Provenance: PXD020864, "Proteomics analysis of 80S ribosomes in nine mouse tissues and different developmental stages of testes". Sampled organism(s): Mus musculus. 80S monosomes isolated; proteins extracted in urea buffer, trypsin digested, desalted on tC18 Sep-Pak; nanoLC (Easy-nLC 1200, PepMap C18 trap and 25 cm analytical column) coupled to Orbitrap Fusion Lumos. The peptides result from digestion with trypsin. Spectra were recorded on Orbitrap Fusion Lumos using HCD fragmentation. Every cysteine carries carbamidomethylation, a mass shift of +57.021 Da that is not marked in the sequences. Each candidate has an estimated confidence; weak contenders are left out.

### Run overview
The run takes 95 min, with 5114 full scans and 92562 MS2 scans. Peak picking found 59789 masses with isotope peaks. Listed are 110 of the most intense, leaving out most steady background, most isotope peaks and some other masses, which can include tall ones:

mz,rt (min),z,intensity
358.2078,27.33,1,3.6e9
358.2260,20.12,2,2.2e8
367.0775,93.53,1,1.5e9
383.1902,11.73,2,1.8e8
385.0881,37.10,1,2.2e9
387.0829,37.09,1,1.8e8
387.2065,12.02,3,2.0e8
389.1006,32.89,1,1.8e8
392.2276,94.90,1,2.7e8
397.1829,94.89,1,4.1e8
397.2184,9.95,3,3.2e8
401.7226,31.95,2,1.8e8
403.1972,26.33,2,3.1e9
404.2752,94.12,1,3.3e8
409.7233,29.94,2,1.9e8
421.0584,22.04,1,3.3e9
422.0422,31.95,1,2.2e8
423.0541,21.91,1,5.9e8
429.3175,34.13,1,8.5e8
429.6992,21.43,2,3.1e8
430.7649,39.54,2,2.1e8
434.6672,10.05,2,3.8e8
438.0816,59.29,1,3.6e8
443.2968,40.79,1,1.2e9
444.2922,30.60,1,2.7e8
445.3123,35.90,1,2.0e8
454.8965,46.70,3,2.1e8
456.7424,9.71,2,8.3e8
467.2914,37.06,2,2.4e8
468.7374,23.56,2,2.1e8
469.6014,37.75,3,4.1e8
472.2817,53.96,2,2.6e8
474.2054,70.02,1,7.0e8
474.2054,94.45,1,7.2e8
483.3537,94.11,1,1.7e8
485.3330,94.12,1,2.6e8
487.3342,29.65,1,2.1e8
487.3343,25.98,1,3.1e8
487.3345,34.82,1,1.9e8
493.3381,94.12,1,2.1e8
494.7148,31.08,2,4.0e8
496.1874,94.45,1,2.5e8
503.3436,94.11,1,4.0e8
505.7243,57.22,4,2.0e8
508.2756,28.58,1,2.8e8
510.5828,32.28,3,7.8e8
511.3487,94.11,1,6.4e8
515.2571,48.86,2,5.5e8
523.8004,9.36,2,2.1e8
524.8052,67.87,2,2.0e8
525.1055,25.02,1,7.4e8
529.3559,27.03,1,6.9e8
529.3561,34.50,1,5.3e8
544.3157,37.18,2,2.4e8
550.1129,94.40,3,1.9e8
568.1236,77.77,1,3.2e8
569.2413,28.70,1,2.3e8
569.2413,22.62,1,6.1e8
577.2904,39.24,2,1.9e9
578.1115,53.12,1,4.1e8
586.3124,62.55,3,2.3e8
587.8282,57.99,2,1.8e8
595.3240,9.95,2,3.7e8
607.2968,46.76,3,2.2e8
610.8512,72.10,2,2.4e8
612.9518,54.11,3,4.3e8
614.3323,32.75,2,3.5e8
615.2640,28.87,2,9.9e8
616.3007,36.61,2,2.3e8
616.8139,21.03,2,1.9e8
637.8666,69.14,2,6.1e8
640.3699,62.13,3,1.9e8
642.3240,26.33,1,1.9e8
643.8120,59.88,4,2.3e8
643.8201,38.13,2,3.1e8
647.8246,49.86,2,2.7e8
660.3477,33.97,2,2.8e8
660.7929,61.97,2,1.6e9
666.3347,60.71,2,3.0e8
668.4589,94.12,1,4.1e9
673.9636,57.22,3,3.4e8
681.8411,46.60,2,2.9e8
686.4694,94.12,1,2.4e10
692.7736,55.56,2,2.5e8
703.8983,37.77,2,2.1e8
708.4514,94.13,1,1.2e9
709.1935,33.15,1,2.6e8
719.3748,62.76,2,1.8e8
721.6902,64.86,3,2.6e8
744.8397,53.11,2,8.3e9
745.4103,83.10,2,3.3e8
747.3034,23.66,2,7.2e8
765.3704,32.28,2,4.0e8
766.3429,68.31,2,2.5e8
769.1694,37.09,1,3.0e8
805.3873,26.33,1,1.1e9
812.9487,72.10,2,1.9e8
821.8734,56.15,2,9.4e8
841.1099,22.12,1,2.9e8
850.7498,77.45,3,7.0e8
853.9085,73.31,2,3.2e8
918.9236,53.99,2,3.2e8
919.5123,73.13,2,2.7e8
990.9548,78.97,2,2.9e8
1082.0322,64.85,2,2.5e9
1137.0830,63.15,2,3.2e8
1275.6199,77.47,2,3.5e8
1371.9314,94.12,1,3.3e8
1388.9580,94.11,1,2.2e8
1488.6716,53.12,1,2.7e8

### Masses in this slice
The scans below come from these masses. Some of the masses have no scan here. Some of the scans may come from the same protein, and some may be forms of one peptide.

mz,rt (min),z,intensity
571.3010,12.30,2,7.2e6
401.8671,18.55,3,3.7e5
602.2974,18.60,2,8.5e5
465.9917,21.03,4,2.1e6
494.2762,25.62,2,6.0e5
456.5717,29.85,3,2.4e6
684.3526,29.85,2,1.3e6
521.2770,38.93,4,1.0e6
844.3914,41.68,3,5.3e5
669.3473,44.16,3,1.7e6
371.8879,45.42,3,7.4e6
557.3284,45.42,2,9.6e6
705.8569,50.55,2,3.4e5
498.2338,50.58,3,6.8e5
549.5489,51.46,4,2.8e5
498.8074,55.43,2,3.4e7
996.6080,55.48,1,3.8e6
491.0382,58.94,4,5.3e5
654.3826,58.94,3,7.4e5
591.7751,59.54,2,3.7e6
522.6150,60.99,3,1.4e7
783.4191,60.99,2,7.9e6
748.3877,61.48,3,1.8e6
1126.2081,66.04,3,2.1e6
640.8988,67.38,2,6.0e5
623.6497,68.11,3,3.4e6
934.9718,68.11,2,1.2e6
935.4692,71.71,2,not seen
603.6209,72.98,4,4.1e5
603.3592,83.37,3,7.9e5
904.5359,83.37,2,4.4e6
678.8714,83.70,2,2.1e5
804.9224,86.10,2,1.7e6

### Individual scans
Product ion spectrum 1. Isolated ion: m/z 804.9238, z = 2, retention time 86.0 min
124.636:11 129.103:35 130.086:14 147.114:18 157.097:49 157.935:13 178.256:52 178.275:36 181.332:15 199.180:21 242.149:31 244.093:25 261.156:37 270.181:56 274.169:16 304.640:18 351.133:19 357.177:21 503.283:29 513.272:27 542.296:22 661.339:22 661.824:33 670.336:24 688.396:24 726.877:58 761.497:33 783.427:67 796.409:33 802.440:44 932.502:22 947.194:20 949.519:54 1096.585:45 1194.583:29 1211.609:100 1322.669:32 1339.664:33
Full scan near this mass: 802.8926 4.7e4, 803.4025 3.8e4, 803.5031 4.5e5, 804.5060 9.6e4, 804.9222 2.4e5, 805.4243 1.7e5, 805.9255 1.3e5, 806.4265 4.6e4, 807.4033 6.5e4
What each peak is: y1 = 147.114, y2 = 261.156, y4 = 503.283, y6 = 688.396, y7 = 802.440, y8 = 949.519, y9 = 1096.585, y10 = 1211.609, y11 = 1339.664, y11²⁺ = 670.336, y12²⁺ = 726.877, b1 = 157.097, b2 = 270.181, b4 = 513.272, y1-NH3 = 130.086, y10-NH3 = 1194.583, y11-H2O²⁺ = 661.339, y11-NH3²⁺ = 661.824, a1 = 129.103, p-NH3²⁺ = 796.409, internal LQ = 242.149, internal QD = 244.093, internal LQD = 357.177
Proposed sequence: (carb)-LLQDFFNGKELNK - 85%
Source protein: Heat shock cognate 71 kDa protein (Hspa8, P63017) (or a close relative)

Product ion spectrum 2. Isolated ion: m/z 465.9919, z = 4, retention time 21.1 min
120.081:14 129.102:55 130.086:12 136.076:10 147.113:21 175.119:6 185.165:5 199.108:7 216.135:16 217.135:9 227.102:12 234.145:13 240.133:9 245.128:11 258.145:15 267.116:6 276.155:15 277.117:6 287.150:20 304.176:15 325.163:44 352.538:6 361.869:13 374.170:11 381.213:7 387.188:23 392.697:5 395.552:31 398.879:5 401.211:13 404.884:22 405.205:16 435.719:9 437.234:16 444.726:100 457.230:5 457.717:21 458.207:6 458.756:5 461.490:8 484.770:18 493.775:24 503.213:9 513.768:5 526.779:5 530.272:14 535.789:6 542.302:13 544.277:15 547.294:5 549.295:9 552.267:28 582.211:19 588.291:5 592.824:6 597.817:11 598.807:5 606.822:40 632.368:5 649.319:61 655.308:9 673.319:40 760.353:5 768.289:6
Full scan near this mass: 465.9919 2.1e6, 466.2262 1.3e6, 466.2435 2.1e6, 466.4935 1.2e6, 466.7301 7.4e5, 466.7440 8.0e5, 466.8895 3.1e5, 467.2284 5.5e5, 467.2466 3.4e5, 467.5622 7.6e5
What each peak is: y1 = 147.113, y2 = 276.155, y4 = 552.267, y5 = 649.319, y5²⁺ = 325.163, b2 = 304.176, b4 = 530.272, b8²⁺ = 493.775, b9²⁺ = 542.302, b9³⁺ = 361.869, b10²⁺ = 606.822, b10³⁺ = 404.884, b11³⁺ = 437.234, y1-H2O = 129.102, y1-NH3 = 130.086, y2-H2O = 258.145, y3-H2O = 387.188, y6-H2O = 760.353, b2-NH3 = 287.150, b8-H2O²⁺ = 484.770, b10-H2O²⁺ = 597.817, p-H2O⁴⁺ = 461.490, internal PE-CO = 199.108, internal PF-CO = 217.135, internal PE = 227.102, internal PF = 245.128, internal FE = 277.117, internal EPF = 374.170, internal EPFE = 503.213, immonium F = 120.081
Proposed sequence: FRPEKEKAPEPFEEK - 99%
Source protein: Large ribosomal subunit protein uL2m (Mrpl2, Q9D773)

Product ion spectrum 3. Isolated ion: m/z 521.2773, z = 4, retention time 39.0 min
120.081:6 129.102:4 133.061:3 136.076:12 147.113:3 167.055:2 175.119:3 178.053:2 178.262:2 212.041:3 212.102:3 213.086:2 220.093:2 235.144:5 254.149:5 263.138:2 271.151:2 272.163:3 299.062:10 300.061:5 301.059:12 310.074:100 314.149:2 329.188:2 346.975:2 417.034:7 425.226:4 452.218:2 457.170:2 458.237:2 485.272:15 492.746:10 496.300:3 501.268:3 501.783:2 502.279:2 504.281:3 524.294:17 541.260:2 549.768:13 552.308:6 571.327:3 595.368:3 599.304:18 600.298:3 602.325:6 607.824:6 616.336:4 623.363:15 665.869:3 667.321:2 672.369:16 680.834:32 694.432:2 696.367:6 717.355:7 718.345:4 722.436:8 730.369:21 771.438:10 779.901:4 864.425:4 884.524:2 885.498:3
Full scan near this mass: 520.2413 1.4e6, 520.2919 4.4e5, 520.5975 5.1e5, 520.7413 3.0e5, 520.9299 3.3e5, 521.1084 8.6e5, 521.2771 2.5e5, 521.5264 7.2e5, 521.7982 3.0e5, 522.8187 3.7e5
What each peak is: y1 = 175.119, y8²⁺ = 492.746, y9²⁺ = 549.768, y10²⁺ = 599.304, y11²⁺ = 680.834, y12²⁺ = 730.369, y13²⁺ = 779.901, b2 = 271.151, b4 = 425.226, b5 = 524.294, b6 = 623.363, b7 = 722.436, b8 = 885.498, y9-NH3²⁺ = 541.260, a5 = 496.300, a6 = 595.368, a7 = 694.432, internal PGV = 254.149, immonium Y = 136.076
Proposed sequence: RNPGVVVYVNPRPCAMPR - 99%
Source protein: Large ribosomal subunit protein mL43 (Mrpl43, Q5RL20)
Probable co-eluting peptide: GTIVTIEGPR/2 at m/z 521.80, with b3 = 272.163, y4 = 458.237, y6 = 672.369, y7 = 771.438, y8 = 884.524

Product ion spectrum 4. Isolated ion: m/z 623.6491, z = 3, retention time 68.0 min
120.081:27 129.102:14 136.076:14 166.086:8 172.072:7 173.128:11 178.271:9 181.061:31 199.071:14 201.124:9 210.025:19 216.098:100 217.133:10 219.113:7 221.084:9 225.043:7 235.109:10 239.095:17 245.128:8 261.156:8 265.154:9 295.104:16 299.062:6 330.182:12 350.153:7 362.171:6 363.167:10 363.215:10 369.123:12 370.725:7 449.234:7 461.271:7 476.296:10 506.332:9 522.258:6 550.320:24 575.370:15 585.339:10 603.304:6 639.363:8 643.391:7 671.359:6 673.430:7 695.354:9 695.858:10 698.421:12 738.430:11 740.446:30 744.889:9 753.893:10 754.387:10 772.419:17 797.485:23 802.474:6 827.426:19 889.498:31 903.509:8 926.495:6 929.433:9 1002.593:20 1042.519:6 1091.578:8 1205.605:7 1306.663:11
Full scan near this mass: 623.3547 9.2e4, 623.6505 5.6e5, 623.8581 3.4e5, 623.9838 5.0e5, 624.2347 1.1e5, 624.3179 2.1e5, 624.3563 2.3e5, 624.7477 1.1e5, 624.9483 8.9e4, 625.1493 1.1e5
What each peak is: y1 = 166.086, y2 = 265.154, y4 = 506.332, y5 = 643.391, y6 = 740.446, y6²⁺ = 370.725, y7 = 903.509, y9 = 1091.578, y10 = 1205.605, y10²⁺ = 603.304, y11 = 1306.663, y13²⁺ = 753.893, y14²⁺ = 827.426, b2 = 216.098, b3 = 363.167, y13-H2O²⁺ = 744.889, b2-NH3 = 199.071, internal PHK = 363.215, internal PHKL = 476.296, internal PHKLV = 575.370, immonium F = 120.081, immonium Y = 136.076
Proposed sequence: SQFSLTNGMYPHKLVF - 99%
Source protein: Large ribosomal subunit protein eL6 (Rpl6, P47911)

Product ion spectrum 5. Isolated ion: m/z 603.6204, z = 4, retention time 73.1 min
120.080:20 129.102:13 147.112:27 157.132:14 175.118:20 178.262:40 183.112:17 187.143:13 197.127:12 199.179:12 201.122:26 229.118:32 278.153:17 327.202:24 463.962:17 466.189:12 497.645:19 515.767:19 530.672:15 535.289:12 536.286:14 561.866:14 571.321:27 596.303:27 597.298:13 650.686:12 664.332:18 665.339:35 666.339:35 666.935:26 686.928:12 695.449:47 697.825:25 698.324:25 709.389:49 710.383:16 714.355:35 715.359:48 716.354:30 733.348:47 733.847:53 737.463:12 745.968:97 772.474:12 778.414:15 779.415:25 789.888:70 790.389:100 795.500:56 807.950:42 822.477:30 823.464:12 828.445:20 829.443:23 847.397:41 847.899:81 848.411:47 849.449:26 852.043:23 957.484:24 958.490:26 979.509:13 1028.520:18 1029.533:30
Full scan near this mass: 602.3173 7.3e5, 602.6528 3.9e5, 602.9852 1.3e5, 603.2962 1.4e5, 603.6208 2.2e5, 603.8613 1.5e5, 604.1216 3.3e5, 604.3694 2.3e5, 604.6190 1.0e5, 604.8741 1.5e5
What each peak is: y1 = 175.118, y9²⁺ = 561.866, y11²⁺ = 666.935, y12²⁺ = 695.449, y12³⁺ = 463.962, y13²⁺ = 745.968, y13³⁺ = 497.645, y14²⁺ = 795.500, y14³⁺ = 530.672, y15²⁺ = 852.043, b6 = 596.303, b7 = 709.389, b8 = 822.477, y12-NH3²⁺ = 686.928, y13-NH3²⁺ = 737.463, b5-NH3 = 466.189, internal VIN = 327.202
Proposed sequence: QLD(-h2o)SGLLLVTGPLVINRVPLRR - 20% / QLDS(-h2o)GLLLVTGPLVINRVPLRR - 20%
Positional isomers that this scan does not fully resolve.
Source protein: Large ribosomal subunit protein eL6 (Rpl6, P47911), if the peptide is right

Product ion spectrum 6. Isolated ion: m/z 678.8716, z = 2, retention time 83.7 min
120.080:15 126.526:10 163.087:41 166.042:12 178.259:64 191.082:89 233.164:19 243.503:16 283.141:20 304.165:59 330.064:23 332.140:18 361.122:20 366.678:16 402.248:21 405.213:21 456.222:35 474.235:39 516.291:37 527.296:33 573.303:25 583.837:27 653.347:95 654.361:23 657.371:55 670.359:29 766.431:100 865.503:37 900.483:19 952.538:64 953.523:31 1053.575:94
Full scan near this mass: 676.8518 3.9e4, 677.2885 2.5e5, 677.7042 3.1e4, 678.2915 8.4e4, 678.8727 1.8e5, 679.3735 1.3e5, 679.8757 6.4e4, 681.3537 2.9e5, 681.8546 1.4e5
What each peak is: y4 = 402.248, y5 = 516.291, y6 = 653.347, y7 = 766.431, y8 = 865.503, y9 = 952.538, y10 = 1053.575, y10²⁺ = 527.296, y11²⁺ = 583.837, b1 = 191.082, b2 = 304.165, b3 = 405.213, b4-H2O = 474.235, b5-H2O = 573.303, a1 = 163.087, p-NH3²⁺ = 670.359, immonium F = 120.080
Proposed sequence: (carb)-FLTSVLHNGLGR - 90%
Source protein: Large ribosomal subunit protein mL43 (Mrpl43, Q5RL20)

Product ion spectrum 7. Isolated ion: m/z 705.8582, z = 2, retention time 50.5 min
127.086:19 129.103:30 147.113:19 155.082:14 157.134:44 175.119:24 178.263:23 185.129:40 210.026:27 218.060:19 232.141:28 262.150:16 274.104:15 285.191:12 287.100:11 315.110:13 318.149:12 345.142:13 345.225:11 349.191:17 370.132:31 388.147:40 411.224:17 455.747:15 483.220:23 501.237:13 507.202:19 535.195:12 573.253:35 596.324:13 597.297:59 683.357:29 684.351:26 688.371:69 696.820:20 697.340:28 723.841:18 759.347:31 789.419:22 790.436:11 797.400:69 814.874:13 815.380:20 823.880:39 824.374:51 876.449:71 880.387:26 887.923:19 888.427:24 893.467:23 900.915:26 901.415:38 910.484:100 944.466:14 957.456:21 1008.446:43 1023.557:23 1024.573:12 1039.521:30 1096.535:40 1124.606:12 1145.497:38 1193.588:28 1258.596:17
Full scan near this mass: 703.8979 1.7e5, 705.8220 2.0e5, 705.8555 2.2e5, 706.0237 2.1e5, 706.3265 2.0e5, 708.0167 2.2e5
What each peak is: y1 = 175.119, y2 = 232.141, y3 = 345.225, y5 = 596.324, y6 = 683.357, y7 = 797.400, y8 = 910.484, y8²⁺ = 455.747, y9 = 1023.557, y10 = 1124.606, b3 = 287.100, b4 = 388.147, b5 = 501.237, b8 = 815.380, y8-NH3 = 893.467, b4-H2O = 370.132, b5-H2O = 483.220, p-NH3²⁺ = 697.340, internal GDT = 274.104
Proposed sequence: (carb)-AGDTILNSNHIGR - 80%
Source protein: Large ribosomal subunit protein uL2m (Mrpl2, Q9D773), if the peptide is right

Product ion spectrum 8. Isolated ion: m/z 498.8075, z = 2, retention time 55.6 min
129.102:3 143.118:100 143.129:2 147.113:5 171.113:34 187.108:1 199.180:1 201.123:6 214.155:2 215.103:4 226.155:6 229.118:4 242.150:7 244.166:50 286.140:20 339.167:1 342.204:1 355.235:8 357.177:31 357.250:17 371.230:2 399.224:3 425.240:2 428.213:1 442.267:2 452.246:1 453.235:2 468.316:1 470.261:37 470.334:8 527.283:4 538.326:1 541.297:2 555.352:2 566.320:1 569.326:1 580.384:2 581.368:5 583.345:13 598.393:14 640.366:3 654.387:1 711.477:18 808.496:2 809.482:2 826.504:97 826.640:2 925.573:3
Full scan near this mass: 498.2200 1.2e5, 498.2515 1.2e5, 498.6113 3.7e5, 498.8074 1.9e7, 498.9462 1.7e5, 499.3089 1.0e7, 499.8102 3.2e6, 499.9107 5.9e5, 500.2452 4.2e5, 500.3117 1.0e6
What each peak is: y1 = 147.113, y2 = 244.166, y3 = 357.250, y4 = 470.334, y5 = 598.393, y6 = 711.477, y7 = 826.504, y8 = 925.573, b2 = 171.113, b3 = 286.140, b4 = 399.224, b5 = 527.283, b6 = 640.366, y1-H2O = 129.102, y2-H2O = 226.155, y5-NH3 = 581.368, y7-H2O = 808.496, y7-NH3 = 809.482, a2 = 143.118, a4 = 371.230, internal VD-CO = 187.108, internal DL-CO = 201.123, internal LQ-CO = 214.155, internal VD = 215.103, internal DL = 229.118, internal LQ = 242.150, internal LQI = 355.235, internal DLQ = 357.177, internal LQIL = 468.316, internal DLQI = 470.261
Proposed sequence: AVDLQILPK - 99%
Source protein: Large ribosomal subunit protein eL6 (Rpl6, P47911)

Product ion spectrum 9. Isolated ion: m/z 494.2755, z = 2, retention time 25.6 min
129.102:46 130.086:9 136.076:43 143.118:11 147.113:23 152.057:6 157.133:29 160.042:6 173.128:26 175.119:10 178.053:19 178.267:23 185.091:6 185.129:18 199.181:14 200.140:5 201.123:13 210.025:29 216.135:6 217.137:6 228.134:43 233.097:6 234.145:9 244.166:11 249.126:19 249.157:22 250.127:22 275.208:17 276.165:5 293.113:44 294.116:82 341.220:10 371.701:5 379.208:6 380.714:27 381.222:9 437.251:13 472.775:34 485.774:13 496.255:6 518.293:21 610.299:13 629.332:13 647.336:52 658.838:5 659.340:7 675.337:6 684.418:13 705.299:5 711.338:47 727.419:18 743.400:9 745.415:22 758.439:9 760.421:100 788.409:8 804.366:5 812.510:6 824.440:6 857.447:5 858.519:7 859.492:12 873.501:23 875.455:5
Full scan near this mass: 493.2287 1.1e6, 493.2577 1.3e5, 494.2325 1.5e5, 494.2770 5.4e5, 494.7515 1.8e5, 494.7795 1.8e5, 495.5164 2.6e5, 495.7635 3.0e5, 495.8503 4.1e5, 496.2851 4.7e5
What each peak is: y1 = 147.113, y2 = 275.208, y4 = 518.293, y5 = 647.336, y6 = 760.421, y6²⁺ = 380.714, y7 = 873.501, y7²⁺ = 437.251, b2 = 228.134, b3 = 341.220, y1-H2O = 129.102, y1-NH3 = 130.086, y6-NH3 = 743.400, a2 = 200.140
Proposed sequence: (carb)-ALLENEKK - 85%
Source protein: Moesin (Msn, P26041)

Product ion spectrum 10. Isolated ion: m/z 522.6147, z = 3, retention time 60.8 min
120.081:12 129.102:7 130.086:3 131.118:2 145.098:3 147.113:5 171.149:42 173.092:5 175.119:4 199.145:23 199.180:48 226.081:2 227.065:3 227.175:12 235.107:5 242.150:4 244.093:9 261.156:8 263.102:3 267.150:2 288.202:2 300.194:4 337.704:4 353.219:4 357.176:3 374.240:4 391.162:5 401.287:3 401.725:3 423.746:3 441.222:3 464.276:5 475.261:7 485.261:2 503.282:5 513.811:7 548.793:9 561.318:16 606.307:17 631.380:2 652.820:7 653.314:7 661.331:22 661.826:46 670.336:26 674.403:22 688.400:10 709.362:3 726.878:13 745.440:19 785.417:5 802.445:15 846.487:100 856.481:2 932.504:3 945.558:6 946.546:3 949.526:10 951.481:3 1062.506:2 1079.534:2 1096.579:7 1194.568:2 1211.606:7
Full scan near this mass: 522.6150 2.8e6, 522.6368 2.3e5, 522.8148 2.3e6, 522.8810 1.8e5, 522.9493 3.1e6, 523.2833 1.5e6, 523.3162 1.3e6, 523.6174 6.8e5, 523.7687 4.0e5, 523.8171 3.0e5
Relative to scan 1, this peptide measures about 43.01 Da lighter. Shared peaks include that scan's y2, y4, y6, y7, y9, y10, y11²⁺ and y12²⁺. Shifted by that mass: scan 1's b2 to 227.175.
What each peak is: y1 = 147.113, y2 = 261.156, y3 = 374.240, y4 = 503.282, y5 = 631.380, y6 = 688.400, y7 = 802.445, y7²⁺ = 401.725, y8²⁺ = 475.261, y9 = 1096.579, y9²⁺ = 548.793, y10 = 1211.606, y10²⁺ = 606.307, y11²⁺ = 670.336, y12²⁺ = 726.878, b2 = 227.175, y1-H2O = 129.102, y1-NH3 = 130.086, y7-NH3 = 785.417, y11-H2O²⁺ = 661.331, y11-NH3²⁺ = 661.826, a2 = 199.180, internal DF-CO = 235.107, internal LQ = 242.150, internal QD = 244.093, internal DF = 263.102, internal LQD = 357.176, internal QDF = 391.162, immonium F = 120.081
Proposed sequence: LLQDFFNGKELNK - 99%
Source protein: Heat shock cognate 71 kDa protein (Hspa8, P63017) (or a close relative)
Probable co-eluting peptide: VVTALCLLR/2 at m/z 522.81, with y1 = 175.119, b2 = 199.145, y2 = 288.202, b3 = 300.194, y3 = 401.287, y4 = 561.318, y5 = 674.403, y6 = 745.440, y7 = 846.487, y8 = 945.558

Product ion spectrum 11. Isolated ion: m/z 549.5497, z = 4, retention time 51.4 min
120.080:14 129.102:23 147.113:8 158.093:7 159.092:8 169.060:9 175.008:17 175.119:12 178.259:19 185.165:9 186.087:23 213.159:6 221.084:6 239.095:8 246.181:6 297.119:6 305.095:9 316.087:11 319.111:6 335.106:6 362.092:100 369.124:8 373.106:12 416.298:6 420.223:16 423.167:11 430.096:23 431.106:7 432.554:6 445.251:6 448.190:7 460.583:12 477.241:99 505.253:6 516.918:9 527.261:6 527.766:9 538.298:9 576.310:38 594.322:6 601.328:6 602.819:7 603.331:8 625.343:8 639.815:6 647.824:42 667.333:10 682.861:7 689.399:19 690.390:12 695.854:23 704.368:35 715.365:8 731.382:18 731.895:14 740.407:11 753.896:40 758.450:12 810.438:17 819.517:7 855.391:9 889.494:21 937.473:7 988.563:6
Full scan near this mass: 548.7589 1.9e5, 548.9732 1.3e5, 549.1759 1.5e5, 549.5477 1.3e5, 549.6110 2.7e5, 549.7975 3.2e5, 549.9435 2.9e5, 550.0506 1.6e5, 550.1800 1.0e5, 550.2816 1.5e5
What each peak is: y1 = 175.119, y4 = 420.223, y5 = 477.241, y6 = 576.310, y7 = 689.399, b11²⁺ = 647.824, b12²⁺ = 704.368, b13²⁺ = 753.896, b14²⁺ = 810.438, y1-NH3 = 158.093, y12-NH3²⁺ = 625.343, b2-H2O = 169.060, b12-NH3²⁺ = 695.854
Proposed sequence: DAK(carb)LDKSQIHDIVLVGGSTR - 15% / (carb)-DAKLDKSQIHDIVLVGGSTR - 10% / DAKLDK(carb)SQIHDIVLVGGSTR - 5%
Positional isomers that this scan does not fully resolve.
Source protein: Heat shock cognate 71 kDa protein (Hspa8, P63017), if the peptide is right

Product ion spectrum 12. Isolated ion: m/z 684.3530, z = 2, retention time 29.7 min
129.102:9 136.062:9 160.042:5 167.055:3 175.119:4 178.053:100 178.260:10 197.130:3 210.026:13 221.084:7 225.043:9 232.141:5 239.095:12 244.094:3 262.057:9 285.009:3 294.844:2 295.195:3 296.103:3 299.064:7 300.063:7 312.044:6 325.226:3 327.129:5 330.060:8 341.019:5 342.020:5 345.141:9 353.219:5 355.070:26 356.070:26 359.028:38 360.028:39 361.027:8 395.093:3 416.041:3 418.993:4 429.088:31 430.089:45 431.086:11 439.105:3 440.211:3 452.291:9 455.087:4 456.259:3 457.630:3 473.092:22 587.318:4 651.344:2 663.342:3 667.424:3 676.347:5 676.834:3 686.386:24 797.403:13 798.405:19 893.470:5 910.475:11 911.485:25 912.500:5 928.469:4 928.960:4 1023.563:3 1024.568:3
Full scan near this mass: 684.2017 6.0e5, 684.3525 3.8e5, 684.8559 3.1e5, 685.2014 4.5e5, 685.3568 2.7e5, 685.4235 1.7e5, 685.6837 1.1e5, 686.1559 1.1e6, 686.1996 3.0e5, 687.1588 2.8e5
What each peak is: y1 = 175.119, y2 = 232.141, y7 = 797.403, y8 = 910.475, y9 = 1023.563, b3 = 244.094, b4 = 345.141, y8-NH3 = 893.470, b4-H2O = 327.129, b5-H2O = 440.211, y9 iso1 = 1024.568
Proposed sequence: AGDTILNSNHIGR - 90%
Source protein: Large ribosomal subunit protein uL2m (Mrpl2, Q9D773)

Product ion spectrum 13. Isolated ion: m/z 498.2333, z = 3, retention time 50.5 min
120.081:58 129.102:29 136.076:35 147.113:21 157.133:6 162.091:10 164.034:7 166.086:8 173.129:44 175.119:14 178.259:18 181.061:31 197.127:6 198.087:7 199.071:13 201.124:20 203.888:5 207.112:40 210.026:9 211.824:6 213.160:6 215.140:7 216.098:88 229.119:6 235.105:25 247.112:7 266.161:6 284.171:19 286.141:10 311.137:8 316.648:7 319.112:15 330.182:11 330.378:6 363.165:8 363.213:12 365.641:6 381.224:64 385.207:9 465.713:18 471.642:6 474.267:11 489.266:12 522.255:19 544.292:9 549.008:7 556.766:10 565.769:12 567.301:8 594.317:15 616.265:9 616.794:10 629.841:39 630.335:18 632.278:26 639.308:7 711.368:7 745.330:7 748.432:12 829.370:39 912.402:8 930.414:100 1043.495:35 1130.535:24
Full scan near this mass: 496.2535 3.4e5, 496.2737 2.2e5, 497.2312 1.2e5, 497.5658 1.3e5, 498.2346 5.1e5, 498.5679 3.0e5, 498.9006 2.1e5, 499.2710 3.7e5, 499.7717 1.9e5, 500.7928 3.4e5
Relative to scan 4, this peptide measures about 376.25 Da lighter. Shared peaks include that scan's b2 and b3. Moved by the same mass, divided by the ion's charge: that scan's y10 to 829.370 (y7 here), y11 to 930.414 (y8 here), y13²⁺ to 565.769 (y10²⁺ here), y14²⁺ to 639.308 (y11²⁺ here).
What each peak is: y1 = 147.113, y2 = 284.171, y3 = 381.224, y4 = 544.292, y7 = 829.370, y8 = 930.414, y8²⁺ = 465.713, y9 = 1043.495, y9²⁺ = 522.255, y10 = 1130.535, y10²⁺ = 565.769, y11²⁺ = 639.308, b2 = 216.098, b3 = 363.165, y1-H2O = 129.102, y2-H2O = 266.161, y3-H2O = 363.213, y8-H2O = 912.402, y10-H2O²⁺ = 556.766, b2-H2O = 198.087, b2-NH3 = 199.071, internal SL-CO = 173.129, internal LT-H2O = 197.127, internal SL = 201.124, internal FS-CO = 207.112, internal LT = 215.140, internal FS = 235.105, immonium F = 120.081, immonium Y = 136.076
Proposed sequence: SQFSLTN(-nh3)GMYPHK - 70%
Source protein: Large ribosomal subunit protein eL6 (Rpl6, P47911), if the peptide is right

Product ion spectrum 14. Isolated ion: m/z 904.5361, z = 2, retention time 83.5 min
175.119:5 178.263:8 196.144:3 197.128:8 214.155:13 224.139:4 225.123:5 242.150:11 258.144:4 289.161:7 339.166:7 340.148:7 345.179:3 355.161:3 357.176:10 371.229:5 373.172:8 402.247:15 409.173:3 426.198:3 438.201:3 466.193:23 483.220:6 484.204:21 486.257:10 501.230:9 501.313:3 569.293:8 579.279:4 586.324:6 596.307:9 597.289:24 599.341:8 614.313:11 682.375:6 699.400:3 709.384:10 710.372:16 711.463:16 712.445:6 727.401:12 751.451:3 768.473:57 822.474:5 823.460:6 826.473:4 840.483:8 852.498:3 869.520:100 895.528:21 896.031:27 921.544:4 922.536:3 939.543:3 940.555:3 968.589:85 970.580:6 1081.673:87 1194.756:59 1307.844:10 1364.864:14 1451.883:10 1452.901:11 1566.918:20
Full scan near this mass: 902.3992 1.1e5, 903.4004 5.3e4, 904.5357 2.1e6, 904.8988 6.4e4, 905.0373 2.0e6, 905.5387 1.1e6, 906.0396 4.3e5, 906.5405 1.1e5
What each peak is: y1 = 175.119, y2 = 289.161, y3 = 402.247, y4 = 501.313, y7 = 768.473, y8 = 869.520, y9 = 968.589, y10 = 1081.673, y11 = 1194.756, y12 = 1307.844, y13 = 1364.864, y14 = 1451.883, y15 = 1566.918, b2 = 242.150, b3 = 357.176, b5 = 501.230, b6 = 614.313, b7 = 727.401, b8 = 840.483, b9 = 939.543, y7-NH3 = 751.451, y8-NH3 = 852.498, b2-H2O = 224.139, b2-NH3 = 225.123, b3-H2O = 339.166, b3-NH3 = 340.148, b4-H2O = 426.198, b5-H2O = 483.220, b5-NH3 = 484.204, b6-H2O = 596.307, b6-NH3 = 597.289, b7-H2O = 709.384, b7-NH3 = 710.372, b8-H2O = 822.474, b8-NH3 = 823.460, b9-H2O = 921.544, a2 = 214.155, a6 = 586.324, a7 = 699.400, p-H2O²⁺ = 895.528, internal SGL = 258.144, internal SGLL = 371.229, internal LDSG = 373.172, p-H2O²⁺ iso1 = 896.031
Proposed sequence: QLDSGLLLVTGPLVINR - 99%
Source protein: Large ribosomal subunit protein eL6 (Rpl6, P47911)

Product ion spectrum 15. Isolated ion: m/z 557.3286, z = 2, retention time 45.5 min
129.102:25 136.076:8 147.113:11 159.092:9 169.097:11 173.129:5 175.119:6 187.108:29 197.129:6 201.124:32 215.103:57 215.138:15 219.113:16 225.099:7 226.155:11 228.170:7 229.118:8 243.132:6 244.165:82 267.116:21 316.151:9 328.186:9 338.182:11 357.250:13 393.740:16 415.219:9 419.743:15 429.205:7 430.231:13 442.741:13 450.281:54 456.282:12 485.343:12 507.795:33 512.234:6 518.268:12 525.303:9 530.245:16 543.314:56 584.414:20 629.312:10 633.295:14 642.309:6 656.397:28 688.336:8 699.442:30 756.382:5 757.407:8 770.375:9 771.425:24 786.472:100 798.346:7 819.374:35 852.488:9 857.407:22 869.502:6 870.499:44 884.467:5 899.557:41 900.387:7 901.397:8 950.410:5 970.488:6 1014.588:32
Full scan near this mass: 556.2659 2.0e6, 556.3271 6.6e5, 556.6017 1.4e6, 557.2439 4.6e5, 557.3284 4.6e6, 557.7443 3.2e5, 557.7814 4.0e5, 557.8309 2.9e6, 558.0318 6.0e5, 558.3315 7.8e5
What each peak is: y1 = 147.113, y2 = 244.165, y3 = 357.250, y4 = 485.343, y5 = 584.414, y6 = 699.442, y7 = 786.472, y7²⁺ = 393.740, y8 = 899.557, y8²⁺ = 450.281, y9 = 1014.588, y9²⁺ = 507.795, b2 = 215.103, b3 = 328.186, b4 = 415.219, b5 = 530.245, b6 = 629.312, b7 = 757.407, b8 = 870.499, y1-H2O = 129.102, y2-H2O = 226.155, b5-H2O = 512.234, b8-H2O = 852.488, a2 = 187.108, internal IS-CO = 173.129, internal IS = 201.124, internal VK = 228.170, internal DI = 229.118, internal DIS = 316.151, internal SDVK = 430.231, internal DVKI = 456.282
Proposed sequence: VDISDVKIPK - 99%
Source protein: Large ribosomal subunit protein eL6 (Rpl6, P47911)
Probable co-eluting peptide: YMWDAQSGR/2 at m/z 557.24, with y1 = 175.119, y5 = 518.268, y6 = 633.295, y7 = 819.374, y8 = 950.410

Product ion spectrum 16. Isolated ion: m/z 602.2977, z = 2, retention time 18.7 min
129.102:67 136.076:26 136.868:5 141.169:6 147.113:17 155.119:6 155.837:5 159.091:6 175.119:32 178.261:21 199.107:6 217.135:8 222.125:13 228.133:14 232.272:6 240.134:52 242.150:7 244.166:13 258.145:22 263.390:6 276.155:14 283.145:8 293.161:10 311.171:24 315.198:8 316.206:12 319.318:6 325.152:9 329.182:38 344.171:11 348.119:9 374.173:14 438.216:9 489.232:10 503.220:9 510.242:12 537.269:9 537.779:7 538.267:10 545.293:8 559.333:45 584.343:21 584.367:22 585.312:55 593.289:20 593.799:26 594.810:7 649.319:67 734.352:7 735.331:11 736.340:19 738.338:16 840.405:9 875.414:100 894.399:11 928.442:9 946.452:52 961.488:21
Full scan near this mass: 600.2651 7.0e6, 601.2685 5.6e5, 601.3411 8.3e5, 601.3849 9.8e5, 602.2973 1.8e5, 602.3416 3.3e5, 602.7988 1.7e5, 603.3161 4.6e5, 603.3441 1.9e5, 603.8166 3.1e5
Compared with scan 2, this peptide measures about 657.36 Da lighter. Shared peaks include that scan's y1, y2 and y5.
What each peak is: y1 = 147.113, y2 = 276.155, y5 = 649.319, y7 = 875.414, y7²⁺ = 438.216, y8 = 946.452, y9²⁺ = 537.779, b2 = 258.145, b3 = 329.182, b8 = 928.442, y1-H2O = 129.102, b2-H2O = 240.134, b3-H2O = 311.171, b5-H2O = 537.269, p-H2O²⁺ = 593.289, internal EPF = 374.173
Proposed sequence: EKAPEPFEEK - 99%
Source protein: Large ribosomal subunit protein uL2m (Mrpl2, Q9D773)

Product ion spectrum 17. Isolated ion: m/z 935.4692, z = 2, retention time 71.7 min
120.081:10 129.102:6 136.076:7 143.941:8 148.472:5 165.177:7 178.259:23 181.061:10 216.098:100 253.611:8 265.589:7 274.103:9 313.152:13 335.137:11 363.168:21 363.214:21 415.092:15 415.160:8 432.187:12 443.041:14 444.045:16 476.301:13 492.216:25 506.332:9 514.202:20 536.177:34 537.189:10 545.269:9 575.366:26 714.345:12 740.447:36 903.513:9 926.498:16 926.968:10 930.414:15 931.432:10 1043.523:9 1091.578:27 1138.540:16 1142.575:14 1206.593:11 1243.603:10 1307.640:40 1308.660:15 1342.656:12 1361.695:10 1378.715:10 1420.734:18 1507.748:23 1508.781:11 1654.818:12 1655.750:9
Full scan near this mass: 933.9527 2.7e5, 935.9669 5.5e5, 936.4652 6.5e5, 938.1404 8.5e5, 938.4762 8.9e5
Against scan 4, this peptide measures about 1.00 Da heavier. Shared peaks include scan 4's b2, b3, y4, y6, y7 and y9. Shifted by that mass: scan 4's y10 to 1206.593, y11 to 1307.640.
What each peak is: y4 = 506.332, y6 = 740.447, y7 = 903.513, y9 = 1091.578, y10 = 1206.593, y11 = 1307.640, y12 = 1420.734, y13 = 1507.748, y14 = 1654.818, b2 = 216.098, b3 = 363.168, b4-H2O = 432.187, b5-H2O = 545.269, p-NH3²⁺ = 926.968, internal TN(deam)G = 274.103, internal PHK = 363.214, internal PHKL = 476.301, internal PHKLV = 575.366, immonium F = 120.081, immonium Y = 136.076
Proposed sequence: SQFSLTN(deam)GMYPHKLVF - 90%
Source protein: Large ribosomal subunit protein eL6 (Rpl6, P47911)

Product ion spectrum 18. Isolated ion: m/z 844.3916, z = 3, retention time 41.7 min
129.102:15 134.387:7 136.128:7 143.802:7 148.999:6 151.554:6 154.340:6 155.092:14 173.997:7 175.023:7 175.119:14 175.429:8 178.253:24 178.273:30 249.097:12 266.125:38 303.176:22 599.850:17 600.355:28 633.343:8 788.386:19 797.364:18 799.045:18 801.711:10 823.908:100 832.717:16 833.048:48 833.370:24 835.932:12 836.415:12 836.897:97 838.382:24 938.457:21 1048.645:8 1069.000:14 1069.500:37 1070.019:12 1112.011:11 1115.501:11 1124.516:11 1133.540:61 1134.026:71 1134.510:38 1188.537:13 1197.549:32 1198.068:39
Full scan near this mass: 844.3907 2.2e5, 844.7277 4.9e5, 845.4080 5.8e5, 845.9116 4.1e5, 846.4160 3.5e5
What each peak is: y1 = 175.119, y2 = 303.176, y7 = 938.457, y12²⁺ = 788.386, y17²⁺ = 1069.000, y18²⁺ = 1133.540, y19²⁺ = 1197.549, b2 = 266.125, b13²⁺ = 797.364, y13-H2O²⁺ = 836.897, y18-H2O²⁺ = 1124.516, y19-H2O²⁺ = 1188.537, b2-NH3 = 249.097, p-H2O³⁺ = 838.382
Proposed sequence: HQEGEIFDTEKEKYEITEQR plus a sodium ion in place of a proton (+21.982 Da), site not determined - 40%
Source protein: Large ribosomal subunit protein eL6 (Rpl6, P47911), if the peptide is right

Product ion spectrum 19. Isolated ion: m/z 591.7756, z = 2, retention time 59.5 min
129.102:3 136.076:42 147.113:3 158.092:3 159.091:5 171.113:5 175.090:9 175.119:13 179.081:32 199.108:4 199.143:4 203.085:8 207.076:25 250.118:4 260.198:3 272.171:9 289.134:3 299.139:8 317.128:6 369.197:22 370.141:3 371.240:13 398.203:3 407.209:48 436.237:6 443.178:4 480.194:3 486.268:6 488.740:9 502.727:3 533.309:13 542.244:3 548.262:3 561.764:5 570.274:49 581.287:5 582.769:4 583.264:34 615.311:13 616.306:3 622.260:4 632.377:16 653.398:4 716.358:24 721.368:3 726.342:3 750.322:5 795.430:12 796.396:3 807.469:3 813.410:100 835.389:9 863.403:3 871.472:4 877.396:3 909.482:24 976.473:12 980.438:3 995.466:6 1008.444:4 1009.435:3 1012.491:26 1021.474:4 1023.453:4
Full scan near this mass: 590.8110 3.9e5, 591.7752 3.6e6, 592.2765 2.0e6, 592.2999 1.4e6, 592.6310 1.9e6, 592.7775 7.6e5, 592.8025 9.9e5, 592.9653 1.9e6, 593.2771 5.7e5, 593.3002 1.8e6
What each peak is: y1 = 175.119, y2 = 272.171, y3 = 371.240, y4 = 486.268, y5 = 615.311, y6 = 716.358, y7 = 813.410, y7²⁺ = 407.209, y8 = 976.473, y8²⁺ = 488.740, b1 = 207.076, b2 = 370.141, y1-NH3 = 158.092, y7-H2O²⁺ = 398.203, a1 = 179.081, p-H2O²⁺ = 582.769, p-NH3²⁺ = 583.264, internal PT-CO = 171.113, internal PT = 199.108, internal PTED = 443.178, internal PTEDV = 542.244, immonium Y = 136.076
Proposed sequence: (carb)-YYPTEDVPR - 90%
Source protein: Large ribosomal subunit protein eL6 (Rpl6, P47911)

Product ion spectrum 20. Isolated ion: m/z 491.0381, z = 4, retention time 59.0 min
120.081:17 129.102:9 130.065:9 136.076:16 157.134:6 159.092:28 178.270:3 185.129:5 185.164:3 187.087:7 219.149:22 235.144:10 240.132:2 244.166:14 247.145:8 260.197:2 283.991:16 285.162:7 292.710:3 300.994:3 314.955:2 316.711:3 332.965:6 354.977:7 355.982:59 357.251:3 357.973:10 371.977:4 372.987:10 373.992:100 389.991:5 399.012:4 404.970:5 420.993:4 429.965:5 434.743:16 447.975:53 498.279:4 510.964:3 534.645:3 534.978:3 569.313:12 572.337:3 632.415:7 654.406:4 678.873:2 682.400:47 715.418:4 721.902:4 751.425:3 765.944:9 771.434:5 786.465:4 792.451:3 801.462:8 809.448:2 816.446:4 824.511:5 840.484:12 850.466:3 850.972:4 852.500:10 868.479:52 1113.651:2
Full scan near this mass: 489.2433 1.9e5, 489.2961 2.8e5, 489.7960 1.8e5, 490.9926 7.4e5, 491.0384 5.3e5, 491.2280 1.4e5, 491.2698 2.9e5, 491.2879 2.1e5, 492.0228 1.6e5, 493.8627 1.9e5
Against scan 15, this peptide measures about 847.48 Da heavier. Shared peaks include that scan's y2, y3 and y7.
What each peak is: y2 = 244.166, y3 = 357.251, y5²⁺ = 292.710, y7 = 786.465, y10 = 1113.651, y13²⁺ = 715.418, y14²⁺ = 765.944, y14³⁺ = 510.964, y15²⁺ = 801.462, y15³⁺ = 534.645, y16³⁺ = 572.337, b2 = 247.145, y1-H2O = 129.102, y15-H2O²⁺ = 792.451, b16-NH3²⁺ = 850.972, a2 = 219.149, immonium F = 120.081, y15³⁺ iso1 = 534.978
Proposed sequence: FVIATSTKVDISDVKIPK - 99%
Source protein: Large ribosomal subunit protein eL6 (Rpl6, P47911)

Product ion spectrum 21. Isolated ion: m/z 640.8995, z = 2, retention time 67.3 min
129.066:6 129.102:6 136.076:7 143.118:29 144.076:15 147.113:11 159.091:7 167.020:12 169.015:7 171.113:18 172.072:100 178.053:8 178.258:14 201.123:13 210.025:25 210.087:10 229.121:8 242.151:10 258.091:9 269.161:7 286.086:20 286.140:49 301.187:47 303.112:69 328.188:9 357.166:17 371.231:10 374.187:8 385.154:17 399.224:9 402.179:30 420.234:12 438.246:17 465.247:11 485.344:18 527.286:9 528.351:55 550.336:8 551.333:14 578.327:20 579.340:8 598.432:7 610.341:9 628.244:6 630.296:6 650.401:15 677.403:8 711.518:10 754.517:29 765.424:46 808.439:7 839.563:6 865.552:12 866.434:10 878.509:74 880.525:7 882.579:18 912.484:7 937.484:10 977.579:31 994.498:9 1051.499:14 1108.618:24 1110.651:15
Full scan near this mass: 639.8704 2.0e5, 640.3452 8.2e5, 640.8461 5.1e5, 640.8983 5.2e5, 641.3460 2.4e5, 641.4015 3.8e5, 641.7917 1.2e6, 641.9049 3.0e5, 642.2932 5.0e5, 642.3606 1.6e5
Relative to scan 8, this peptide measures about 284.18 Da heavier. Shared peaks include that scan's b2, b3, b4, b5 and y1. Shifted by that mass: that scan's y2 to 528.351 (y4 here), y4 to 754.517 (y6 here), y5 to 882.579 (y7 here).
What each peak is: y1 = 147.113, y4 = 528.351, y6 = 754.517, y7 = 882.579, b2 = 171.113, b3 = 286.140, b4 = 399.224, b5 = 527.286, y1-H2O = 129.102, y7-NH3 = 865.552, a2 = 143.118, a4 = 371.231, internal VDL = 328.188
Proposed sequence: AVDLQILPK(carb)IK - 90%
Source protein: Large ribosomal subunit protein eL6 (Rpl6, P47911)

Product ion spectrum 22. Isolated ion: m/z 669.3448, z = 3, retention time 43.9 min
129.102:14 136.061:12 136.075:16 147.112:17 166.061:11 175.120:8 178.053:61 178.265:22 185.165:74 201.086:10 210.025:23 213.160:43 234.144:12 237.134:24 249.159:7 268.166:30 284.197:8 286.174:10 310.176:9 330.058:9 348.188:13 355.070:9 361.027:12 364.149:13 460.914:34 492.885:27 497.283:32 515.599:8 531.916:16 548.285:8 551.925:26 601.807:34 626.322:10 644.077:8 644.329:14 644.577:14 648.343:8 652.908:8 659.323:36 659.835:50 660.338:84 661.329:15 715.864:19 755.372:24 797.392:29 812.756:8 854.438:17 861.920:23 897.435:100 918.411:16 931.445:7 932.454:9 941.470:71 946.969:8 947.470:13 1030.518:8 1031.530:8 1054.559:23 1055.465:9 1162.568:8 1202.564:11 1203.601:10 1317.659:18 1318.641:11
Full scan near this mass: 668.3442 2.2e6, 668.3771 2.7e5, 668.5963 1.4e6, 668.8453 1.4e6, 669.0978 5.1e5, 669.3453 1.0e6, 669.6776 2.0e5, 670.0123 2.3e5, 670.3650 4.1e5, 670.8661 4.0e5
What each peak is: y1 = 147.112, y2 = 234.144, y3 = 348.188, y11²⁺ = 601.807, y12²⁺ = 659.323, y13²⁺ = 715.864, y14²⁺ = 797.392, y15²⁺ = 861.920, y16²⁺ = 897.435, y17²⁺ = 946.969, b2 = 213.160, b3 = 284.197, b10 = 1031.530, y1-H2O = 129.102, a2 = 185.165, internal AEY = 364.149, immonium Y = 136.075, y17²⁺ iso1 = 947.470
Proposed sequence: IVAEYLN(deam)GAVREENVNSK - 90% / IVAEYLNGAVREEN(deam)VNSK - 5%
Positional isomers that this scan does not fully resolve.
Source protein: Large ribosomal subunit protein mL43 (Mrpl43, Q5RL20)

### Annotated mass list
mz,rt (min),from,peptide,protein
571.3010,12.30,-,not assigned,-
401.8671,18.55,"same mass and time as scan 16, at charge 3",EKAPEPFEEK,Mrpl2
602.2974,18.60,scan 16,EKAPEPFEEK,Mrpl2
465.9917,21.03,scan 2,FRPEKEKAPEPFEEK,Mrpl2
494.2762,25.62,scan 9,(carb)-ALLENEKK,Msn
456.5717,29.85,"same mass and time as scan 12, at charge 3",AGDTILNSNHIGR,Mrpl2
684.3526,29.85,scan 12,AGDTILNSNHIGR,Mrpl2
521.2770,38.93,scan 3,RNPGVVVYVNPRPCAMPR,Mrpl43
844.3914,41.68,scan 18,HQEGEIFDTEKEKYEITEQR with a sodium ion in place of a proton (+21.982 Da) (unlocalised) (only a guess),"Rpl6, if the peptide is right"
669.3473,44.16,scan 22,IVAEYLN(deam)GAVREENVNSK (site uncertain),Mrpl43
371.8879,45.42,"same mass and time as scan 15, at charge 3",VDISDVKIPK,Rpl6
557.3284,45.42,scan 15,VDISDVKIPK,Rpl6
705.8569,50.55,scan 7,(carb)-AGDTILNSNHIGR (uncertain),"Mrpl2, if the peptide is right"
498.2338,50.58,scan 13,SQFSLTN(-nh3)GMYPHK (uncertain),"Rpl6, if the peptide is right"
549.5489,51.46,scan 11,DAK(carb)LDKSQIHDIVLVGGSTR (only a guess),"Hspa8, if the peptide is right"
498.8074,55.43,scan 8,AVDLQILPK,Rpl6
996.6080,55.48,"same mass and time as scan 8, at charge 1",AVDLQILPK,Rpl6
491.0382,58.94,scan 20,FVIATSTKVDISDVKIPK,Rpl6
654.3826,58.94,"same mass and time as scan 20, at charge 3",FVIATSTKVDISDVKIPK,Rpl6
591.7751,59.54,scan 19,(carb)-YYPTEDVPR,Rpl6
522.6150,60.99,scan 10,LLQDFFNGKELNK,Hspa8 (or a close relative)
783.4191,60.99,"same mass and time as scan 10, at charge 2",LLQDFFNGKELNK,Hspa8 (or a close relative)
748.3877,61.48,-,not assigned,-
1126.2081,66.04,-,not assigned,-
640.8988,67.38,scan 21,AVDLQILPK(carb)IK,Rpl6
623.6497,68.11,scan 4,SQFSLTNGMYPHKLVF,Rpl6
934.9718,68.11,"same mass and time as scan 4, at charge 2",SQFSLTNGMYPHKLVF,Rpl6
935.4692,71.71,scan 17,SQFSLTN(deam)GMYPHKLVF,Rpl6
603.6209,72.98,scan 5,QLD(-h2o)SGLLLVTGPLVINRVPLRR (only a guess),"Rpl6, if the peptide is right"
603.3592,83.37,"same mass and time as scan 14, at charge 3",QLDSGLLLVTGPLVINR,Rpl6
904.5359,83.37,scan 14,QLDSGLLLVTGPLVINR,Rpl6
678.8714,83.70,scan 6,(carb)-FLTSVLHNGLGR,Mrpl43
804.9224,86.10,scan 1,(carb)-LLQDFFNGKELNK,Hspa8 (or a close relative)

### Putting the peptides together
- Scans 2, 12 and 16: 3 peptides of Large ribosomal subunit protein uL2m (Mrpl2, Q9D773). These scans cover residues 112-126 and 160-172 of its 306 residues. Scan 7 may belong here too.
- Scans 3, 6 and 22: 3 peptides of Large ribosomal subunit protein mL43 (Mrpl43, Q5RL20). These scans cover residues 10-21 and 57-92 of its 159 residues.
- Scans 4, 8, 14, 15, 17, 19, 20 and 21: 7 peptides of Large ribosomal subunit protein eL6 (Rpl6, P47911). These scans cover residues 123-131, 175-191, 201-218, 260-270 and 281-296 of its 296 residues. Scans 5, 13 and 18 may belong here too.